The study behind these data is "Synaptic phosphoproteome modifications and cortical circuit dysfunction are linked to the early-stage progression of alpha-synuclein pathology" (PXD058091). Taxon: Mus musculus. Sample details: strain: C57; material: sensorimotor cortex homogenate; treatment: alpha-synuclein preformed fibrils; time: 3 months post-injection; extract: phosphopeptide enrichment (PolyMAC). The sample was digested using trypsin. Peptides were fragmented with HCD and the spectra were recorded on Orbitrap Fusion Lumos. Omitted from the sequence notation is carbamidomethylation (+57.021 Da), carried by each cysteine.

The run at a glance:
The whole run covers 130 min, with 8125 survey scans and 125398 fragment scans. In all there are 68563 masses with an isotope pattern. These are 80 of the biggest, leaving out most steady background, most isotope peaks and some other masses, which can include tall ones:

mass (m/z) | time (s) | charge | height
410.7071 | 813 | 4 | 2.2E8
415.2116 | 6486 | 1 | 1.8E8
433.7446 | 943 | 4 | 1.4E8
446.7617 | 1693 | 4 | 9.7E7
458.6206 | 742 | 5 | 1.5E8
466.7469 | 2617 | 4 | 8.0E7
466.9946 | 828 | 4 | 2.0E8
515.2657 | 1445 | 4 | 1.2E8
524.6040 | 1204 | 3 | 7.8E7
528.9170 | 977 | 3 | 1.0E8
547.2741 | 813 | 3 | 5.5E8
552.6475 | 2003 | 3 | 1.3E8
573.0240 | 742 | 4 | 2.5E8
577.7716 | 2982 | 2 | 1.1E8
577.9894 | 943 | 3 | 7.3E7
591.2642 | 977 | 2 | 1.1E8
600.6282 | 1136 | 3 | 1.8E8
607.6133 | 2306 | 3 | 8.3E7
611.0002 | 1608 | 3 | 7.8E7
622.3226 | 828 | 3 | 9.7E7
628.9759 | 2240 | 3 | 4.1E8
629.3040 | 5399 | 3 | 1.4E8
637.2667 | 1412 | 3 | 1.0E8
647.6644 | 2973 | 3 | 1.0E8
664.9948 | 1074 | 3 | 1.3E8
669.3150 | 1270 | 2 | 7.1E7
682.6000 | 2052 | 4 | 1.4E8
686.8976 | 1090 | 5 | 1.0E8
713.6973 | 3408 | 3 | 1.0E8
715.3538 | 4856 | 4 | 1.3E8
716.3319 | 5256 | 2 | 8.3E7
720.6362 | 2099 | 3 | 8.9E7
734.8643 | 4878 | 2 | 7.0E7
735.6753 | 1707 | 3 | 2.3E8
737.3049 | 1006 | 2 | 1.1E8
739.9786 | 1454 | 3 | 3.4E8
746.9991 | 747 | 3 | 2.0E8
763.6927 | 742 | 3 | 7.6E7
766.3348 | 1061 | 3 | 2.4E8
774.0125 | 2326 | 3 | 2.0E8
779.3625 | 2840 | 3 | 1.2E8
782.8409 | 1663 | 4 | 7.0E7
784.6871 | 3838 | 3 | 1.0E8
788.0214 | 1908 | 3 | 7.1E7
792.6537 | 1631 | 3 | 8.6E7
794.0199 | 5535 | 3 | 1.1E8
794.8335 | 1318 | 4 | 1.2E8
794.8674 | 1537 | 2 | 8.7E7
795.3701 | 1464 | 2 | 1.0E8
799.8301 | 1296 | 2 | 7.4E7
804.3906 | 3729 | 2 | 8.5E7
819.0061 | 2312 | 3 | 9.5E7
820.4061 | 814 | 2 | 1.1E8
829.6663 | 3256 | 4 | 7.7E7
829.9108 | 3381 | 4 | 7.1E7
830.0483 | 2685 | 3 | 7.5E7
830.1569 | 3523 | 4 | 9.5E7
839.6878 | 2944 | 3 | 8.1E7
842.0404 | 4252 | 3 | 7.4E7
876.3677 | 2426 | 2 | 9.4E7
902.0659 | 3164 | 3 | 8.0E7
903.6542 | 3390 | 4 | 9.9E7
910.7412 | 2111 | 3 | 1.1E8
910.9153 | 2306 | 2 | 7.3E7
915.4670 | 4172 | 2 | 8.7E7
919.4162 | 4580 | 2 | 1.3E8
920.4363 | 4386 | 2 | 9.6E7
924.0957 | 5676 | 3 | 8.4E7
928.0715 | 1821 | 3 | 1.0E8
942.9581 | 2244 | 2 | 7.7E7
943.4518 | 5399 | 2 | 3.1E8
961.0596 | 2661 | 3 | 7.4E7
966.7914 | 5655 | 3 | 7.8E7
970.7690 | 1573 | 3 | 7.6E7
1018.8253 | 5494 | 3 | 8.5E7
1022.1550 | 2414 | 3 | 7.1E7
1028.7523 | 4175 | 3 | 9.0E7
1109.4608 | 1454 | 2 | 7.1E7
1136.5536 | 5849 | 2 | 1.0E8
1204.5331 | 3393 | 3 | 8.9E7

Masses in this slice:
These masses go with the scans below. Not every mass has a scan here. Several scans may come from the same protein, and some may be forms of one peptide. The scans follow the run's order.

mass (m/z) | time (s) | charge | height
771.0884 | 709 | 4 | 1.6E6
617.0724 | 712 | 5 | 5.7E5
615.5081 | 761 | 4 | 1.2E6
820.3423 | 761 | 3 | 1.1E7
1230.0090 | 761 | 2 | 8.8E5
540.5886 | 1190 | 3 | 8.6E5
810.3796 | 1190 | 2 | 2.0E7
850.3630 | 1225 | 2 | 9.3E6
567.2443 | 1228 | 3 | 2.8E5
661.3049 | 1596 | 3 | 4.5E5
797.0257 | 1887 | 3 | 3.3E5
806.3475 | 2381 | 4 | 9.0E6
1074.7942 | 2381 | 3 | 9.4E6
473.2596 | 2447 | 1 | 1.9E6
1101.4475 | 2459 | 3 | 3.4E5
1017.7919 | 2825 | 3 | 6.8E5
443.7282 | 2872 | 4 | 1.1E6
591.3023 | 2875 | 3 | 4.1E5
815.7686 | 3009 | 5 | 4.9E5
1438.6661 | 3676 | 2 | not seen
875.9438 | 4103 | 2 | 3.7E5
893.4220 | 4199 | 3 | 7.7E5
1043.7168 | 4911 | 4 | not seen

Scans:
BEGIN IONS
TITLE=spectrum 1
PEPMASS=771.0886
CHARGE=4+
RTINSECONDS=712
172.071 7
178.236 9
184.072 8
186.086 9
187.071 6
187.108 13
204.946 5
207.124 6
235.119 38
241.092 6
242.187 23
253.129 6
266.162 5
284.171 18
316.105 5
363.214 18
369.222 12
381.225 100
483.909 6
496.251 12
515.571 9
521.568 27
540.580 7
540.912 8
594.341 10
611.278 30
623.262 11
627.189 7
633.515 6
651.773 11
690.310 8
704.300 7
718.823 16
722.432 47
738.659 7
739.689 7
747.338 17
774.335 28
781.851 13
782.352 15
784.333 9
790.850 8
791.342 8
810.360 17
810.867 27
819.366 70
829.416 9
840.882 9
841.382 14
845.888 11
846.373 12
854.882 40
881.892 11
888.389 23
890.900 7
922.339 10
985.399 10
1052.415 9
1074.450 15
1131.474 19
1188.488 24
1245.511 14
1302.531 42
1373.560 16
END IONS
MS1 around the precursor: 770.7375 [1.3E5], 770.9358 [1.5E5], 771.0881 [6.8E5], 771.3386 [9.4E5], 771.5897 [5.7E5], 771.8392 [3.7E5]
Possible peptides: {"LKTENAGDQHGGGGGGGSGAAGGGGGENYDDPHK": "firm, 99%"}
From: Heterogeneous nuclear ribonucleoprotein L (Hnrnpl, Q8R081)
Interpreted peaks:
284.171,y2 +HK
381.225,y3 +P
496.251,y4 +D
611.278,y5 +D
774.335,y6 +Y
888.389,y7 +N
1074.450,y9 +GE
1131.474,y10 +G
1188.488,y11 +G
1245.511,y12 +G
623.262,y12^2
1302.531,y13 +G
651.773,y13^2
1373.560,y14 +A
242.187,b2 +LK
829.416,b8
690.310,b15^2
718.823,b16^2 +G
747.338,b17^2 +G
790.850,b18^2 +S
819.366,b19^2 +G
854.882,b20^2 +A
266.162,y2-H2O
363.214,y3-H2O
985.399,y24-H2O^2
781.851,b18-H2O^2
782.352,b18-NH3^2
810.360,b19-H2O^2
845.888,b20-H2O^2
846.373,b20-NH3^2
881.892,b21-NH3^2
172.071,int(GGG)
186.086,int(NA)
187.071,int(GE)
207.124,int(PH-CO)
235.119,int(PH)
810.867,b19-H2O^2 M+1

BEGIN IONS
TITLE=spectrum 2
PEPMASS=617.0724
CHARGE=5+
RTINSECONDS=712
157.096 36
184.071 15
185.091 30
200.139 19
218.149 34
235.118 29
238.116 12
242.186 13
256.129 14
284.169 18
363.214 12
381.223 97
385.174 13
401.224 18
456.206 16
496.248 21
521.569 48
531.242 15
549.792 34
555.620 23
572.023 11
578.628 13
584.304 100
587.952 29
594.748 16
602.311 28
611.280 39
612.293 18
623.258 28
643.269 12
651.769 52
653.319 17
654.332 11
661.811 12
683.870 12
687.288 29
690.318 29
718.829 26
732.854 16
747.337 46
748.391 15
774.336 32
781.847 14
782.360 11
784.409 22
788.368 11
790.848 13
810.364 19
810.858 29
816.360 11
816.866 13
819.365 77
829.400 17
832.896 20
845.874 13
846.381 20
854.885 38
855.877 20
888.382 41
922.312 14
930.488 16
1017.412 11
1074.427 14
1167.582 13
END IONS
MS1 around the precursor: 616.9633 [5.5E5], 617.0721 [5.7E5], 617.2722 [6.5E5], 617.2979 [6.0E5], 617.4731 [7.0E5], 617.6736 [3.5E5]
The same neutral mass as scan 1, in a different charge state and at about the same time. Recurring here: that scan's y3, y4, y5, y6, y7, y9, y12^2 and y13^2.
Possible peptides: {"LKTENAGDQHGGGGGGGSGAAGGGGGENYDDPHK": "firm, 99%"}
From: Heterogeneous nuclear ribonucleoprotein L (Hnrnpl, Q8R081)
Interpreted peaks:
284.169,y2 +HK
381.223,y3 +P
496.248,y4 +D
611.280,y5 +D
774.336,y6 +Y
888.382,y7 +N
1017.412,y8 +E
1074.427,y9 +G
594.748,y11^2 +GG
623.258,y12^2 +G
651.769,y13^2 +G
687.288,y14^2 +A
242.186,b2 +LK
829.400,b8
661.811,b14^2
690.318,b15^2 +G
718.829,b16^2 +G
747.337,b17^2 +G
790.848,b18^2 +S
819.365,b19^2 +G
854.885,b20^2 +A
363.214,y3-H2O
781.847,b18-H2O^2
810.364,b19-H2O^2
810.858,b19-NH3^2
845.874,b20-H2O^2
846.381,b20-NH3^2
235.118,int(PH)

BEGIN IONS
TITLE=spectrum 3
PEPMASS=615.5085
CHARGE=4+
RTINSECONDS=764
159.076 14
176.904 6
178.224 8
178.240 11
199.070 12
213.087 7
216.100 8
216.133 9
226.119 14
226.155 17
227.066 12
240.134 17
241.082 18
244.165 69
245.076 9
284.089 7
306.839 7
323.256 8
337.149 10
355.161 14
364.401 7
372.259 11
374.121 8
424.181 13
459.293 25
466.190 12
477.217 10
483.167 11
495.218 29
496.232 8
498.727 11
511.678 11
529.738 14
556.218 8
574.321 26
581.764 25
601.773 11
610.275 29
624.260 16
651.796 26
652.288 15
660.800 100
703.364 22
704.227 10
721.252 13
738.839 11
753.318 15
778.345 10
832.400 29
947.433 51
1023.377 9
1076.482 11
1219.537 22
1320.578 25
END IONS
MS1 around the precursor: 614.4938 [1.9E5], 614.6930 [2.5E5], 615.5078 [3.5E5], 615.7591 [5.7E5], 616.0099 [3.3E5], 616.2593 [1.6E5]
Possible peptides: {"QKS[+79.9663]DAEEDGVTGSQDEEDSKPK": "firm, 99%"}
From: Calnexin (Canx, P35564)
Interpreted peaks:
244.165,y2 +PK
372.259,y3 +K
459.293,y4 +S
574.321,y5 +D
703.364,y6 +E
832.400,y7 +E
947.433,y8 +D
581.764,y10^2 +SQ
1219.537,y11 +G
610.275,y11^2
1320.578,y12 +T
660.800,y12^2
738.839,y14^2 +GV
226.155,y2-H2O
529.738,y9-NH3^2
651.796,y12-H2O^2
652.288,y12-NH3^2
240.134,b2-NH3
721.252,b6-H2O
483.167,b8-H2O^2
511.678,b9-H2O^2
159.076,int(TG)
216.100,int(SQ)
216.133,int(SK)
227.066,int(ED-H2O)
245.076,int(ED)
374.121,int(EED)

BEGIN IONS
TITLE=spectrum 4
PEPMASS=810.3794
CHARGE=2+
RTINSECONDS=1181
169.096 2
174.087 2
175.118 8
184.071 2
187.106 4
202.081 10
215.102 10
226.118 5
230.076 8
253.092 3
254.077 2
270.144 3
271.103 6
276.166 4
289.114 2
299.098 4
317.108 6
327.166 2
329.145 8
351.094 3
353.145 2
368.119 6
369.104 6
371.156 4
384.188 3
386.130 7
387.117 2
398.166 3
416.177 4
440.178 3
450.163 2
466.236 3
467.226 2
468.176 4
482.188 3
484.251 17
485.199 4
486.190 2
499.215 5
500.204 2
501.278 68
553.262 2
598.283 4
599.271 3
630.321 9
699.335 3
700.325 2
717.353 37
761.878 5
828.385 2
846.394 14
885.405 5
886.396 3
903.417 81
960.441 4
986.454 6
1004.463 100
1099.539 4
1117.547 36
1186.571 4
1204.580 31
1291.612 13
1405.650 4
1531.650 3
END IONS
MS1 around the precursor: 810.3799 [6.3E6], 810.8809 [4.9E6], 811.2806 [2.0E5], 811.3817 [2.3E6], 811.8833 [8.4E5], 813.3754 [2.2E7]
Possible peptides: {"VDNSSLTGESEPQTR": "firm, 99%"}
From: Sodium/potassium-transporting ATPase subunit alpha-3 (Atp1a3, Q6PIC6) (or a close relative)
Interpreted peaks:
175.118,y1 +R
276.166,y2 +T
501.278,y4 +PQ
630.321,y5 +E
846.394,y7 +ES
1004.463,y9 +TG
1117.547,y10 +L
1204.580,y11 +S
1291.612,y12 +S
1405.650,y13 +N
215.102,b2 +VD
329.145,b3 +N
416.177,b4 +S
484.251,y4-NH3
828.385,y7-H2O
986.454,y9-H2O
1099.539,y10-H2O
1186.571,y11-H2O
398.166,b4-H2O
485.199,b5-H2O
598.283,b6-H2O
599.271,b6-NH3
699.335,b7-H2O
187.106,a2
174.087,int(NS-CO)
184.071,int(NS-H2O)
202.081,int(NS)
226.118,int(PQ)
230.076,int(DN)
271.103,int(NSS-H2O)
289.114,int(NSS)
299.098,int(DNS-H2O)
317.108,int(DNS)
327.166,int(PQT)

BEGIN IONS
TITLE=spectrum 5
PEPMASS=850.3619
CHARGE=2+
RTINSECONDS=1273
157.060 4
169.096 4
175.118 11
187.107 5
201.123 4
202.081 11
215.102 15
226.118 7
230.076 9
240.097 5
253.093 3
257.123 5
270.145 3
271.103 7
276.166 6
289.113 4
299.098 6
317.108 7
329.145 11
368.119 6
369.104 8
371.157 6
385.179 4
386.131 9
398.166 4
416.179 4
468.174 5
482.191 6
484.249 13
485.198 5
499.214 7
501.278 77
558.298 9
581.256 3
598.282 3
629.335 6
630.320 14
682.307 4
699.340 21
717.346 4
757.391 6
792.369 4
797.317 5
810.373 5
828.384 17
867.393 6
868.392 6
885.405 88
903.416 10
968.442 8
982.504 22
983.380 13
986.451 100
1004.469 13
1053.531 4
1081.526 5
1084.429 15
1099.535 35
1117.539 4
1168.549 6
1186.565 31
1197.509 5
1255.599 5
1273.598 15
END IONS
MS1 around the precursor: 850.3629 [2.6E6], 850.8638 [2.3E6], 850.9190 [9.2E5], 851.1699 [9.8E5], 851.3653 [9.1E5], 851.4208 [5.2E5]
Against scan 4, the neutral mass is about 79.96 Da heavier. Shared peaks include that scan's b2, b3, b4, y1, y2, y4 and y5. Moved by the same mass: that scan's y9 to 1084.429, y10 to 1197.509.
Possible peptides: {"VDNSSLTGES[+79.9663]EPQTR": "firm, 99%"}
From: Sodium/potassium-transporting ATPase subunit alpha-3 (Atp1a3, Q6PIC6) (or a close relative)
Interpreted peaks:
175.118,y1 +R
276.166,y2 +T
501.278,y4 +PQ
630.320,y5 +E
797.317,y6 +S[+79.9663]
983.380,y8 +GE
1084.429,y9 +T
1197.509,y10 +L
215.102,b2 +VD
329.145,b3 +N
416.179,b4 +S
717.346,b7 +SLT
484.249,y4-NH3
828.384,y7-H3PO4
986.451,y9-H3PO4
1099.535,y10-H3PO4
1186.565,y11-H3PO4
1273.598,y12-H3PO4
398.166,b4-H2O
485.198,b5-H2O
598.282,b6-H2O
187.107,a2
201.123,int(SL)
202.081,int(NS)
230.076,int(DN)
271.103,int(NSS-H2O)
289.113,int(NSS)
299.098,int(DNS-H2O)
317.108,int(DNS)
Probably co-isolated: QPQTQQQQQQQQQQQGLGQQAPQQAPSQAR [z=4] - b2 226.118, y5 558.298, y6 629.335, y7 757.391, y9 982.504

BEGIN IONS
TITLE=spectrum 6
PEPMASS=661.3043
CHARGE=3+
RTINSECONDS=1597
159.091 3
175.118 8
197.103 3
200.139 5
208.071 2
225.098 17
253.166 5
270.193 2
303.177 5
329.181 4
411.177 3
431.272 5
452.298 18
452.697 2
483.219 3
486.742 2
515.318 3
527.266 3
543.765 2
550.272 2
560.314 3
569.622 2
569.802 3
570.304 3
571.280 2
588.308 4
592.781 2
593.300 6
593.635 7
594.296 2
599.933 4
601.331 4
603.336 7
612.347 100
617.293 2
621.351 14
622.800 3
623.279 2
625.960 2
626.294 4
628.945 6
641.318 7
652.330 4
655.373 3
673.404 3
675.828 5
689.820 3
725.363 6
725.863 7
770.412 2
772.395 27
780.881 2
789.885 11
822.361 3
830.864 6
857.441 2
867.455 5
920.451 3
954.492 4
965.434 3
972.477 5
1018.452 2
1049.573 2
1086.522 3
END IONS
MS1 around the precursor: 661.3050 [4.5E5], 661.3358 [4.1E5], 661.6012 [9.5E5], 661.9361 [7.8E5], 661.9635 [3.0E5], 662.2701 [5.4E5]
Possible peptides: {"AES[+79.9663]TRISAS[+79.9663]LPRSYQR": "speculative, 20%", "AEST[+79.9663]RISAS[+79.9663]LPRSYQR": "speculative, 10%", "AES[+79.9663]TRISASLPRSY[+79.9663]QR": "speculative, 10%", "AES[+79.9663]TRISASLPRS[+79.9663]YQR": "speculative, 5%", "another sequence or form": "tentative, 55%"}
From: LIM domain only 7 (Lmo7, A0AAQ4VMW3), if the peptide is right
Interpreted peaks (top candidate):
175.118,y1 +R
1086.522,y8
543.765,y8^2
622.800,y10^2 +SA
527.266,b5-H3PO4
483.219,b9-H3PO4^2

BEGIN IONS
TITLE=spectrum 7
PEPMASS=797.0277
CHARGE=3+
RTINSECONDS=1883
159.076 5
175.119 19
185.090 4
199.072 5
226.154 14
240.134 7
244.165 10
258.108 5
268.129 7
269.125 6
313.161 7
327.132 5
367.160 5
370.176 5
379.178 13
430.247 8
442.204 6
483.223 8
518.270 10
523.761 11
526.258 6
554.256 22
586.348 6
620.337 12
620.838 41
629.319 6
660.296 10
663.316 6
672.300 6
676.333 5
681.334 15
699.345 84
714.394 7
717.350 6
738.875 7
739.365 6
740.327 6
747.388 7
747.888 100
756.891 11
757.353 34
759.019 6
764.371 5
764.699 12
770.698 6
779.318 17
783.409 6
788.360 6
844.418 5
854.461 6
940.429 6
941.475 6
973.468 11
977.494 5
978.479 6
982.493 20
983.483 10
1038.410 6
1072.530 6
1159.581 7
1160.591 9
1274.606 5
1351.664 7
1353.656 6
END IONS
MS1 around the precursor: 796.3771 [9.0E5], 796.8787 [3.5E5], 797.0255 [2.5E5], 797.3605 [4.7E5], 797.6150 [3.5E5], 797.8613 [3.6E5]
Possible peptides: {"RSS[+79.9663]EPQLCPGNTPKPPGESDR": "tentative, 55%", "RS[+79.9663]SEPQLCPGNTPKPPGESDR": "speculative, 35%"}
From: SH2 domain-containing protein 3C (Sh2d3c, Q9QZS8)
Interpreted peaks (top candidate):
175.119,y1 +R
660.296,y6
757.353,y7 +P
379.178,y7^2
982.493,y9 +PK
1351.664,y13
676.333,y13^2
1038.410,b8
740.327,y7-NH3
370.176,y7-H2O^2
313.161,b3-H3PO4
442.204,b4-H3PO4
940.429,b8-H3PO4
764.371,precursor-H3PO4^3
269.125,int(PGN)
764.699,precursor-H3PO4^3 M+1

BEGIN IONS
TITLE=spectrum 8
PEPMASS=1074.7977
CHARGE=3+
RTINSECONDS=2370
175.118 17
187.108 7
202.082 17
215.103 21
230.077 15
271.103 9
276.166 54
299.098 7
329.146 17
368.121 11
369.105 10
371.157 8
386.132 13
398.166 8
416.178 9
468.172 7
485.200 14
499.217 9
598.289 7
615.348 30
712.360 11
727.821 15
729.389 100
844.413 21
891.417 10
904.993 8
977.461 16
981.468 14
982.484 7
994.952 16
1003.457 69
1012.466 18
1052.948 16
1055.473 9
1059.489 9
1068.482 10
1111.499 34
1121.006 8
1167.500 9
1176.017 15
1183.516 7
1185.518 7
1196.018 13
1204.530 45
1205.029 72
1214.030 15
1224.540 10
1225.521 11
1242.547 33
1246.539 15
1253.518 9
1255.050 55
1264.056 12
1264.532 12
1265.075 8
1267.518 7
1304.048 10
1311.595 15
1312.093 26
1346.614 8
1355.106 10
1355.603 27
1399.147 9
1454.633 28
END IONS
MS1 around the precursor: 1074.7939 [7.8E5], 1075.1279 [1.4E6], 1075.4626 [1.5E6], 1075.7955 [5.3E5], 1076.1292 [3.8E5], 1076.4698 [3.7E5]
Against scan 5, the neutral mass is about 1522.66 Da heavier. Recurring here: that scan's b2, b3, b4, y1 and y2.
Possible peptides: {"VDNSSLTGESEPQTRS[+79.9663]PDCTHDNPLETR": "good, 85%", "VDNSSLTGES[+79.9663]EPQTRSPDCTHDNPLETR": "speculative, 10%"}
From: Sodium/potassium-transporting ATPase subunit alpha-3 (Atp1a3, Q6PIC6)
Interpreted peaks (top candidate):
175.118,y1 +R
276.166,y2 +T
615.348,y5 +PLE
729.389,y6 +N
844.413,y7 +D
981.468,y8 +H
1242.547,y10 +CT
1454.633,y12 +PD
727.821,y12^2
1253.518,y21^2
1304.048,y22^2 +T
215.103,b2 +VD
329.146,b3 +N
416.178,b4 +S
712.360,y6-NH3
1224.540,y10-H2O
1225.521,y10-NH3
1003.457,y17-H3PO4^2
1111.499,y19-H3PO4^2
1176.017,y20-H3PO4^2
1204.530,y21-H3PO4^2
1255.050,y22-H3PO4^2
1311.595,y23-H3PO4^2
1355.106,y24-H3PO4^2
398.166,b4-H2O
485.200,b5-H2O
598.289,b6-H2O
187.108,a2
202.082,int(NS)
230.077,int(DN)
1205.029,y21-H3PO4^2 M+1
1312.093,y23-H3PO4^2 M+1
1355.603,y24-H3PO4^2 M+1

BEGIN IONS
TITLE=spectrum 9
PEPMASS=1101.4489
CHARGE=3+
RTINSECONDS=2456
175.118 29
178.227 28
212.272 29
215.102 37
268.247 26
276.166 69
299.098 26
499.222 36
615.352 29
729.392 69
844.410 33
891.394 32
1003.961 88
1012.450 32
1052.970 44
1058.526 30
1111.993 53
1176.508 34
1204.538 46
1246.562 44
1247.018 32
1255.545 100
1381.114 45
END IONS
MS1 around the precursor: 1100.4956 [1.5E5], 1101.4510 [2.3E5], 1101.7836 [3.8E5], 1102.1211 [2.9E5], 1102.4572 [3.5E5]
Possible peptides: {"VDNSS[+79.9663]LTGES[+79.9663]EPQTRSPDCTHDNPLETR": "speculative, 25%", "VDNS[+79.9663]SLTGES[+79.9663]EPQTRSPDCTHDNPLETR": "speculative, 25%", "VDNSS[+79.9663]LTGESEPQTRS[+79.9663]PDCTHDNPLETR": "speculative, 10%", "VDNS[+79.9663]SLTGESEPQTRS[+79.9663]PDCTHDNPLETR": "speculative, 10%", "another sequence or form": "speculative, 30%"}
From: Sodium/potassium-transporting ATPase subunit alpha-3 (Atp1a3, Q6PIC6), if the peptide is right
Interpreted peaks (top candidate):
175.118,y1 +R
276.166,y2 +T
615.352,y5 +PLE
729.392,y6 +N
844.410,y7 +D
1012.450,y17^2
215.102,b2 +VD
891.394,y15-NH3^2
1003.961,y17-NH3^2
1204.538,y21-H3PO4^2

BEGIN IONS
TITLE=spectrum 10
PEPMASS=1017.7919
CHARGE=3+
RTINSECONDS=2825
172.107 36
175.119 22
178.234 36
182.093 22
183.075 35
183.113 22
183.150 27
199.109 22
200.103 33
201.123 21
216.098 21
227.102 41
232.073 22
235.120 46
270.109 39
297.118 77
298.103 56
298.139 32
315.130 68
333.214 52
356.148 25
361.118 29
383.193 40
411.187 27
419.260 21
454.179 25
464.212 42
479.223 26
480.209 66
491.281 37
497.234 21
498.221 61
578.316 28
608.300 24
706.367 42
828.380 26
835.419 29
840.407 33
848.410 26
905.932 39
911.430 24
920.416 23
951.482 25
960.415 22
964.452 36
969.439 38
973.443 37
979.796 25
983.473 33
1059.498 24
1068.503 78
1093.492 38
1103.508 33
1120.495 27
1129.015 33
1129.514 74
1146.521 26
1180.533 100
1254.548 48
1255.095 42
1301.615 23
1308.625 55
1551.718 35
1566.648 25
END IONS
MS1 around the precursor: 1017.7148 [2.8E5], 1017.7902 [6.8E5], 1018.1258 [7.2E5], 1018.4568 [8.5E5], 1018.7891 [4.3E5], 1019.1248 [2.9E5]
Possible peptides: {"QADLSFSS[+79.9663]PVEMKNEKSEEEQSSASVK": "fair, 80%", "QADLSFS[+79.9663]SPVEMKNEKSEEEQSSASVK": "speculative, 20%"}
From: Heterogeneous nuclear ribonucleoproteins C1/C2 (Hnrnpc, Q9Z204)
Interpreted peaks (top candidate):
333.214,y3 +SVK
491.281,y5 +SA
578.316,y6 +S
706.367,y7 +Q
835.419,y8 +E
964.452,y9 +E
1093.492,y10 +E
1180.533,y11 +S
1308.625,y12 +K
1551.718,y14 +NE
840.407,y15^2 +K
905.932,y16^2 +M
1068.503,y19^2 +PVE
200.103,b2 +QA
315.130,b3 +D
1059.498,y19-H2O^2
1146.521,y21-H3PO4^2
182.093,b2-H2O
183.075,b2-NH3
297.118,b3-H2O
298.103,b3-NH3
411.187,b4-NH3
497.234,b5-H2O
498.221,b5-NH3
172.107,a2
183.113,int(LS-H2O)
201.123,int(LS)
216.098,int(QS)

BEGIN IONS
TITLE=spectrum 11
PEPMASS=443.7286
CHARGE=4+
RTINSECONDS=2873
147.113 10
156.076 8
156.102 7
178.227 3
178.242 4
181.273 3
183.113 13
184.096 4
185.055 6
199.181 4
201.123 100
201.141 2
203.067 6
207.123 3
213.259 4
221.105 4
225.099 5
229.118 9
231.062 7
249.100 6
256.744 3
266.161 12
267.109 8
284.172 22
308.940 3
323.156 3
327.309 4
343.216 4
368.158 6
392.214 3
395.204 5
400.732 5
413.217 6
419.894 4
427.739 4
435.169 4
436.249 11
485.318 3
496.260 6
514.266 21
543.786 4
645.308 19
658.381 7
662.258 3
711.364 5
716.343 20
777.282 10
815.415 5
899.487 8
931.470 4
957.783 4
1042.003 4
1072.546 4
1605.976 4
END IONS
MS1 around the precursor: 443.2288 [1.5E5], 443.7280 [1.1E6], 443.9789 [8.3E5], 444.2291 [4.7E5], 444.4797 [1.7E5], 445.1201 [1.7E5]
Possible peptides: {"DLDDLKKEVAMTEHK": "firm, 99%"}
From: Sodium/potassium-transporting ATPase subunit alpha-3 (Atp1a3, Q6PIC6)
Interpreted peaks:
147.113,y1 +K
284.172,y2 +H
413.217,y3 +E
514.266,y4 +T
645.308,y5 +M
323.156,y5^2
716.343,y6 +A
815.415,y7 +V
1072.546,y9 +KE
229.118,b2 +DL
266.161,y2-H2O
395.204,y3-H2O
496.260,y4-H2O
201.123,a2
203.067,int(DD-CO)
231.062,int(DD)
249.100,int(EH-H2O)
267.109,int(EH)
368.158,int(TEH)

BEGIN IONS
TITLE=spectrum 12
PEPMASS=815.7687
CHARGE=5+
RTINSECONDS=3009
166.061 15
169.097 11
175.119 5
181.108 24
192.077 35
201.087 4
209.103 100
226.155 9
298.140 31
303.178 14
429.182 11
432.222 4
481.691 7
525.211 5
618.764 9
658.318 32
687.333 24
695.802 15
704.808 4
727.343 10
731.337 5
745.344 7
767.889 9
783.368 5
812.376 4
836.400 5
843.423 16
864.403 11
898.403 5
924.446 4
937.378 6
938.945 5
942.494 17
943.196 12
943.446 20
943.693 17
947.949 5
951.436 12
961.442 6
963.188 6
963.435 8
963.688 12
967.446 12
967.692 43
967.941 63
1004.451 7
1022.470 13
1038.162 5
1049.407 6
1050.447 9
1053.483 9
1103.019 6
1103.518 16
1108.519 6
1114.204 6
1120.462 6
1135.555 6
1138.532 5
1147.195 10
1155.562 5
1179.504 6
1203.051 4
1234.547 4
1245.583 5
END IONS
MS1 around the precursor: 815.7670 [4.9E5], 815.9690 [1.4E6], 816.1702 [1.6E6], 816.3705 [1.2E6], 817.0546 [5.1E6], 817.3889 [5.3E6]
Possible peptides: {"AHPAEMPKEDSTTFANREDSVVAETQLASHS[+79.9663]PEEQR": "good, 85%", "AHPAEMPKEDSTTFANREDSVVAETQLAS[+79.9663]HSPEEQR": "speculative, 5%"}
From: LIM domain only 7 (Lmo7, A0AAQ4VMW3)
Interpreted peaks (top candidate):
175.119,y1 +R
303.178,y2 +Q
432.222,y3 +E
658.318,y5 +PE
481.691,y7^2 +HS[+79.9663]
1049.407,y8 +S
525.211,y8^2
1120.462,y9 +A
783.368,y20^3
961.442,y25^3
209.103,b2 +AH
864.403,b16^2
727.343,y6-H3PO4
951.436,y8-H3PO4
1022.470,y9-H3PO4
1135.555,y10-H3PO4
181.108,a2
812.376,precursor-NH3^5
298.140,int(PAE)
429.182,int(PAEM)

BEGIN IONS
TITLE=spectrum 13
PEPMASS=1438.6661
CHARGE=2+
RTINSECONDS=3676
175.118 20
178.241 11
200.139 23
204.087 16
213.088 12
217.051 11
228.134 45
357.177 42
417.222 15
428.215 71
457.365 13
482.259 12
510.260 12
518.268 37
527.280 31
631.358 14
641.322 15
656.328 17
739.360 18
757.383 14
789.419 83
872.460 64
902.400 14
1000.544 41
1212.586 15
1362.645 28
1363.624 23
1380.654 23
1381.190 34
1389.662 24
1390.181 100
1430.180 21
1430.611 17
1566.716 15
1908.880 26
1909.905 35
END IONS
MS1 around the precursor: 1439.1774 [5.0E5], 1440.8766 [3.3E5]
Possible peptides: {"NLEAVETLGSTSTICSDKT[+79.9663]GTLTQNR": "fair, 80%", "NLEAVETLGSTSTICSDKTGT[+79.9663]LTQNR": "speculative, 5%", "another sequence or form": "speculative, 15%"}
From: Sodium/potassium-transporting ATPase subunit alpha-3 (Atp1a3, Q6PIC6) (or a close relative)
Interpreted peaks (top candidate):
175.118,y1 +R
417.222,y3 +QN
518.268,y4 +T
631.358,y5 +L
789.419,y7 +GT
228.134,b2 +NL
357.177,b3 +E
428.215,b4 +A
527.280,b5 +V
656.328,b6 +E
757.383,b7 +T
872.460,y8-H3PO4
1000.544,y9-H3PO4
1362.645,y12-H3PO4
1908.880,y18-H3PO4
510.260,b5-NH3
739.360,b7-H2O
200.139,a2
1389.662,precursor-H3PO4^2
1430.180,precursor-NH3^2

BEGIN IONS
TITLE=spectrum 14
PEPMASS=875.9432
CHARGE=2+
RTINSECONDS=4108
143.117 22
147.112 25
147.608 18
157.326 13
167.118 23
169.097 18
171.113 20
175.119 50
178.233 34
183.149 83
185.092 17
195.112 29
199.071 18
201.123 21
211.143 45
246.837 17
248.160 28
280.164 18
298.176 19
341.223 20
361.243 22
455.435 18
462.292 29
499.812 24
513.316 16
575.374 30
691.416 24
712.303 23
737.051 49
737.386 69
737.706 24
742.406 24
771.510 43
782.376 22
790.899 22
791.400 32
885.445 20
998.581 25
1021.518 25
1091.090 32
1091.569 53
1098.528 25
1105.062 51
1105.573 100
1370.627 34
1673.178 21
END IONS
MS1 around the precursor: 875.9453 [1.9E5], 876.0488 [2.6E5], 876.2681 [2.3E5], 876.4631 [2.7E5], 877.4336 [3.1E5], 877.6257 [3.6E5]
Possible peptides: {"VAPLSACNS[+79.9663]PVLTLTK": "fair, 80%", "VAPLS[+79.9663]ACNSPVLTLTK": "speculative, 20%"}
From: Solute carrier family 35 member F3 (Slc35f3, Q1LZI2)
Interpreted peaks (top candidate):
147.112,y1 +K
248.160,y2 +T
361.243,y3 +L
462.292,y4 +T
575.374,y5 +L
771.510,y7 +PV
1370.627,y12
790.899,y14^2 +PL
171.113,b2 +VA
782.376,y14-NH3^2
143.117,a2
280.164,int(PLS-H2O)
298.176,int(PLS)
791.400,y14^2 M+1

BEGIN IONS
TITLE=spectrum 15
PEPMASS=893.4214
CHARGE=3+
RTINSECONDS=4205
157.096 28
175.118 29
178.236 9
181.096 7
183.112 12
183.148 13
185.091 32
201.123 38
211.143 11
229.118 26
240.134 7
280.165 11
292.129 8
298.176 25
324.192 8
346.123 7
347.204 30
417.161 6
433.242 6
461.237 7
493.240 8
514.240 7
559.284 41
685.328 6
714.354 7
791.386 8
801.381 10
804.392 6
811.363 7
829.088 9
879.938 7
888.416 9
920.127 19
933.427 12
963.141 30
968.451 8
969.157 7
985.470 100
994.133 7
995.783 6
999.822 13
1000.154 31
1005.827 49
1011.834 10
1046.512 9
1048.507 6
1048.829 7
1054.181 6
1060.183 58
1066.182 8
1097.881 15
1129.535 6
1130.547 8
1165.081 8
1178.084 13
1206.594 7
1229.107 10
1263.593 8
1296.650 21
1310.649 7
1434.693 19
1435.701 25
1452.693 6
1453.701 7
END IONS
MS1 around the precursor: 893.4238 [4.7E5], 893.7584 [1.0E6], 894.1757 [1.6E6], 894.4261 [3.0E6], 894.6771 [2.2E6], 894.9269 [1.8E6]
Possible peptides: {"EVIATEDVASLSS[+79.9663]PTLPSSSLSHDR": "tentative, 60%", "EVIAT[+79.9663]EDVASLSSPTLPSSSLSHDR": "speculative, 10%", "EVIATEDVASLS[+79.9663]SPTLPSSSLSHDR": "speculative, 10%", "EVIATEDVAS[+79.9663]LSSPTLPSSSLSHDR": "speculative, 5%"}
From: LIM domain only 7 (Lmo7, A0AAQ4VMW3)
Interpreted peaks (top candidate):
175.118,y1 +R
514.240,y4 +SHD
714.354,y6 +SL
801.381,y7 +S
888.416,y8 +S
985.470,y9 +P
493.240,y9^2
1296.650,y12 +PTL
229.118,b2 +EV
968.451,y9-NH3
1452.693,y14-H3PO4
324.192,b3-H2O
201.123,a2
280.165,int(LPS-H2O)
298.176,int(LPS)
346.123,int(TED)
417.161,int(ATED)
1453.701,y14-H3PO4 M+1

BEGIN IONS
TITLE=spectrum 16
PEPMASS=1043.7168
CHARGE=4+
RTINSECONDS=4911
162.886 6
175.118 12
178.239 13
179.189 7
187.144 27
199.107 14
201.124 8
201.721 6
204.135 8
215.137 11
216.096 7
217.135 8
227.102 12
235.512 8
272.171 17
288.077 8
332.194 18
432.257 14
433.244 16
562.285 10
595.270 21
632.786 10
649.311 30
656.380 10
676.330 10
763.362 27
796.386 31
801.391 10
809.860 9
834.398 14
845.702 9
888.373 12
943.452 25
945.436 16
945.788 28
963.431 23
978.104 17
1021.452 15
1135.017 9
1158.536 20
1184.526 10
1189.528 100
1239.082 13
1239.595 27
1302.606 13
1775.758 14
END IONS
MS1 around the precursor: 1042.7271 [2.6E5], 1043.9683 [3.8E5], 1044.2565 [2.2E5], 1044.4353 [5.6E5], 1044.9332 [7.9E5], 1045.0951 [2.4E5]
Possible peptides: no reliable match

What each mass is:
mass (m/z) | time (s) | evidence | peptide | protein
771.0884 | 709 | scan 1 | LKTENAGDQHGGGGGGGSGAAGGGGGENYDDPHK | Hnrnpl
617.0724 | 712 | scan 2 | LKTENAGDQHGGGGGGGSGAAGGGGGENYDDPHK | Hnrnpl
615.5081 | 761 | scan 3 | QKS[+79.9663]DAEEDGVTGSQDEEDSKPK | Canx
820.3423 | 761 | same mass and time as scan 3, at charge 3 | QKS[+79.9663]DAEEDGVTGSQDEEDSKPK | Canx
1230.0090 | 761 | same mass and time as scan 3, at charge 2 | QKS[+79.9663]DAEEDGVTGSQDEEDSKPK | Canx
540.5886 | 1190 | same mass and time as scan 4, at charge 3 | VDNSSLTGESEPQTR | Atp1a3 (or a close relative)
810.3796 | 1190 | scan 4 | VDNSSLTGESEPQTR | Atp1a3 (or a close relative)
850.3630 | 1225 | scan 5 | VDNSSLTGES[+79.9663]EPQTR | Atp1a3 (or a close relative)
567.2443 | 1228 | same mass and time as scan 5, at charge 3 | VDNSSLTGES[+79.9663]EPQTR | Atp1a3 (or a close relative)
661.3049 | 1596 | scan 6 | AES[+79.9663]TRISAS[+79.9663]LPRSYQR (only a guess) | Lmo7, if the peptide is right
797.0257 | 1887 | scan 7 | RSS[+79.9663]EPQLCPGNTPKPPGESDR (site uncertain) | Sh2d3c
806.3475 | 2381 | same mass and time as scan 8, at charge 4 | VDNSSLTGESEPQTRS[+79.9663]PDCTHDNPLETR (site uncertain) | Atp1a3
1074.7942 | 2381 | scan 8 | VDNSSLTGESEPQTRS[+79.9663]PDCTHDNPLETR (site uncertain) | Atp1a3
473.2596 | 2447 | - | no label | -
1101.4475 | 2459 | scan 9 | VDNSS[+79.9663]LTGES[+79.9663]EPQTRSPDCTHDNPLETR (only a guess) | Atp1a3, if the peptide is right
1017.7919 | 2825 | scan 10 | QADLSFSS[+79.9663]PVEMKNEKSEEEQSSASVK (site uncertain) | Hnrnpc
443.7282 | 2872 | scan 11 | DLDDLKKEVAMTEHK | Atp1a3
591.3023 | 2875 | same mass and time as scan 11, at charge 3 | DLDDLKKEVAMTEHK | Atp1a3
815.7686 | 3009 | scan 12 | AHPAEMPKEDSTTFANREDSVVAETQLASHS[+79.9663]PEEQR (site uncertain) | Lmo7
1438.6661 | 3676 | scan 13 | NLEAVETLGSTSTICSDKT[+79.9663]GTLTQNR (site uncertain) | Atp1a3 (or a close relative)
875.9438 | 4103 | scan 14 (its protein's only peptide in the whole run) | VAPLSACNS[+79.9663]PVLTLTK (site uncertain) | Slc35f3 (rests on one peptide)
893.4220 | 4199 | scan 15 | EVIATEDVASLSS[+79.9663]PTLPSSSLSHDR (site uncertain) | Lmo7
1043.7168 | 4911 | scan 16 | no label | -

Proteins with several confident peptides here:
- Scans 4, 5, 8, 11 and 13: 4 peptides of Sodium/potassium-transporting ATPase subunit alpha-3 (Atp1a3, Q6PIC6). These scans cover residues 21-35, 203-230 and 350-375 of its 1013 residues. 2 of the peptides could also come from a close relative. Scan 9 may belong here too.
- Scans 12 and 15: 2 peptides of LIM domain only 7 (Lmo7, A0AAQ4VMW3). These scans cover residues 783-818 and 970-994 of its 1713 residues. Scan 6 may belong here too.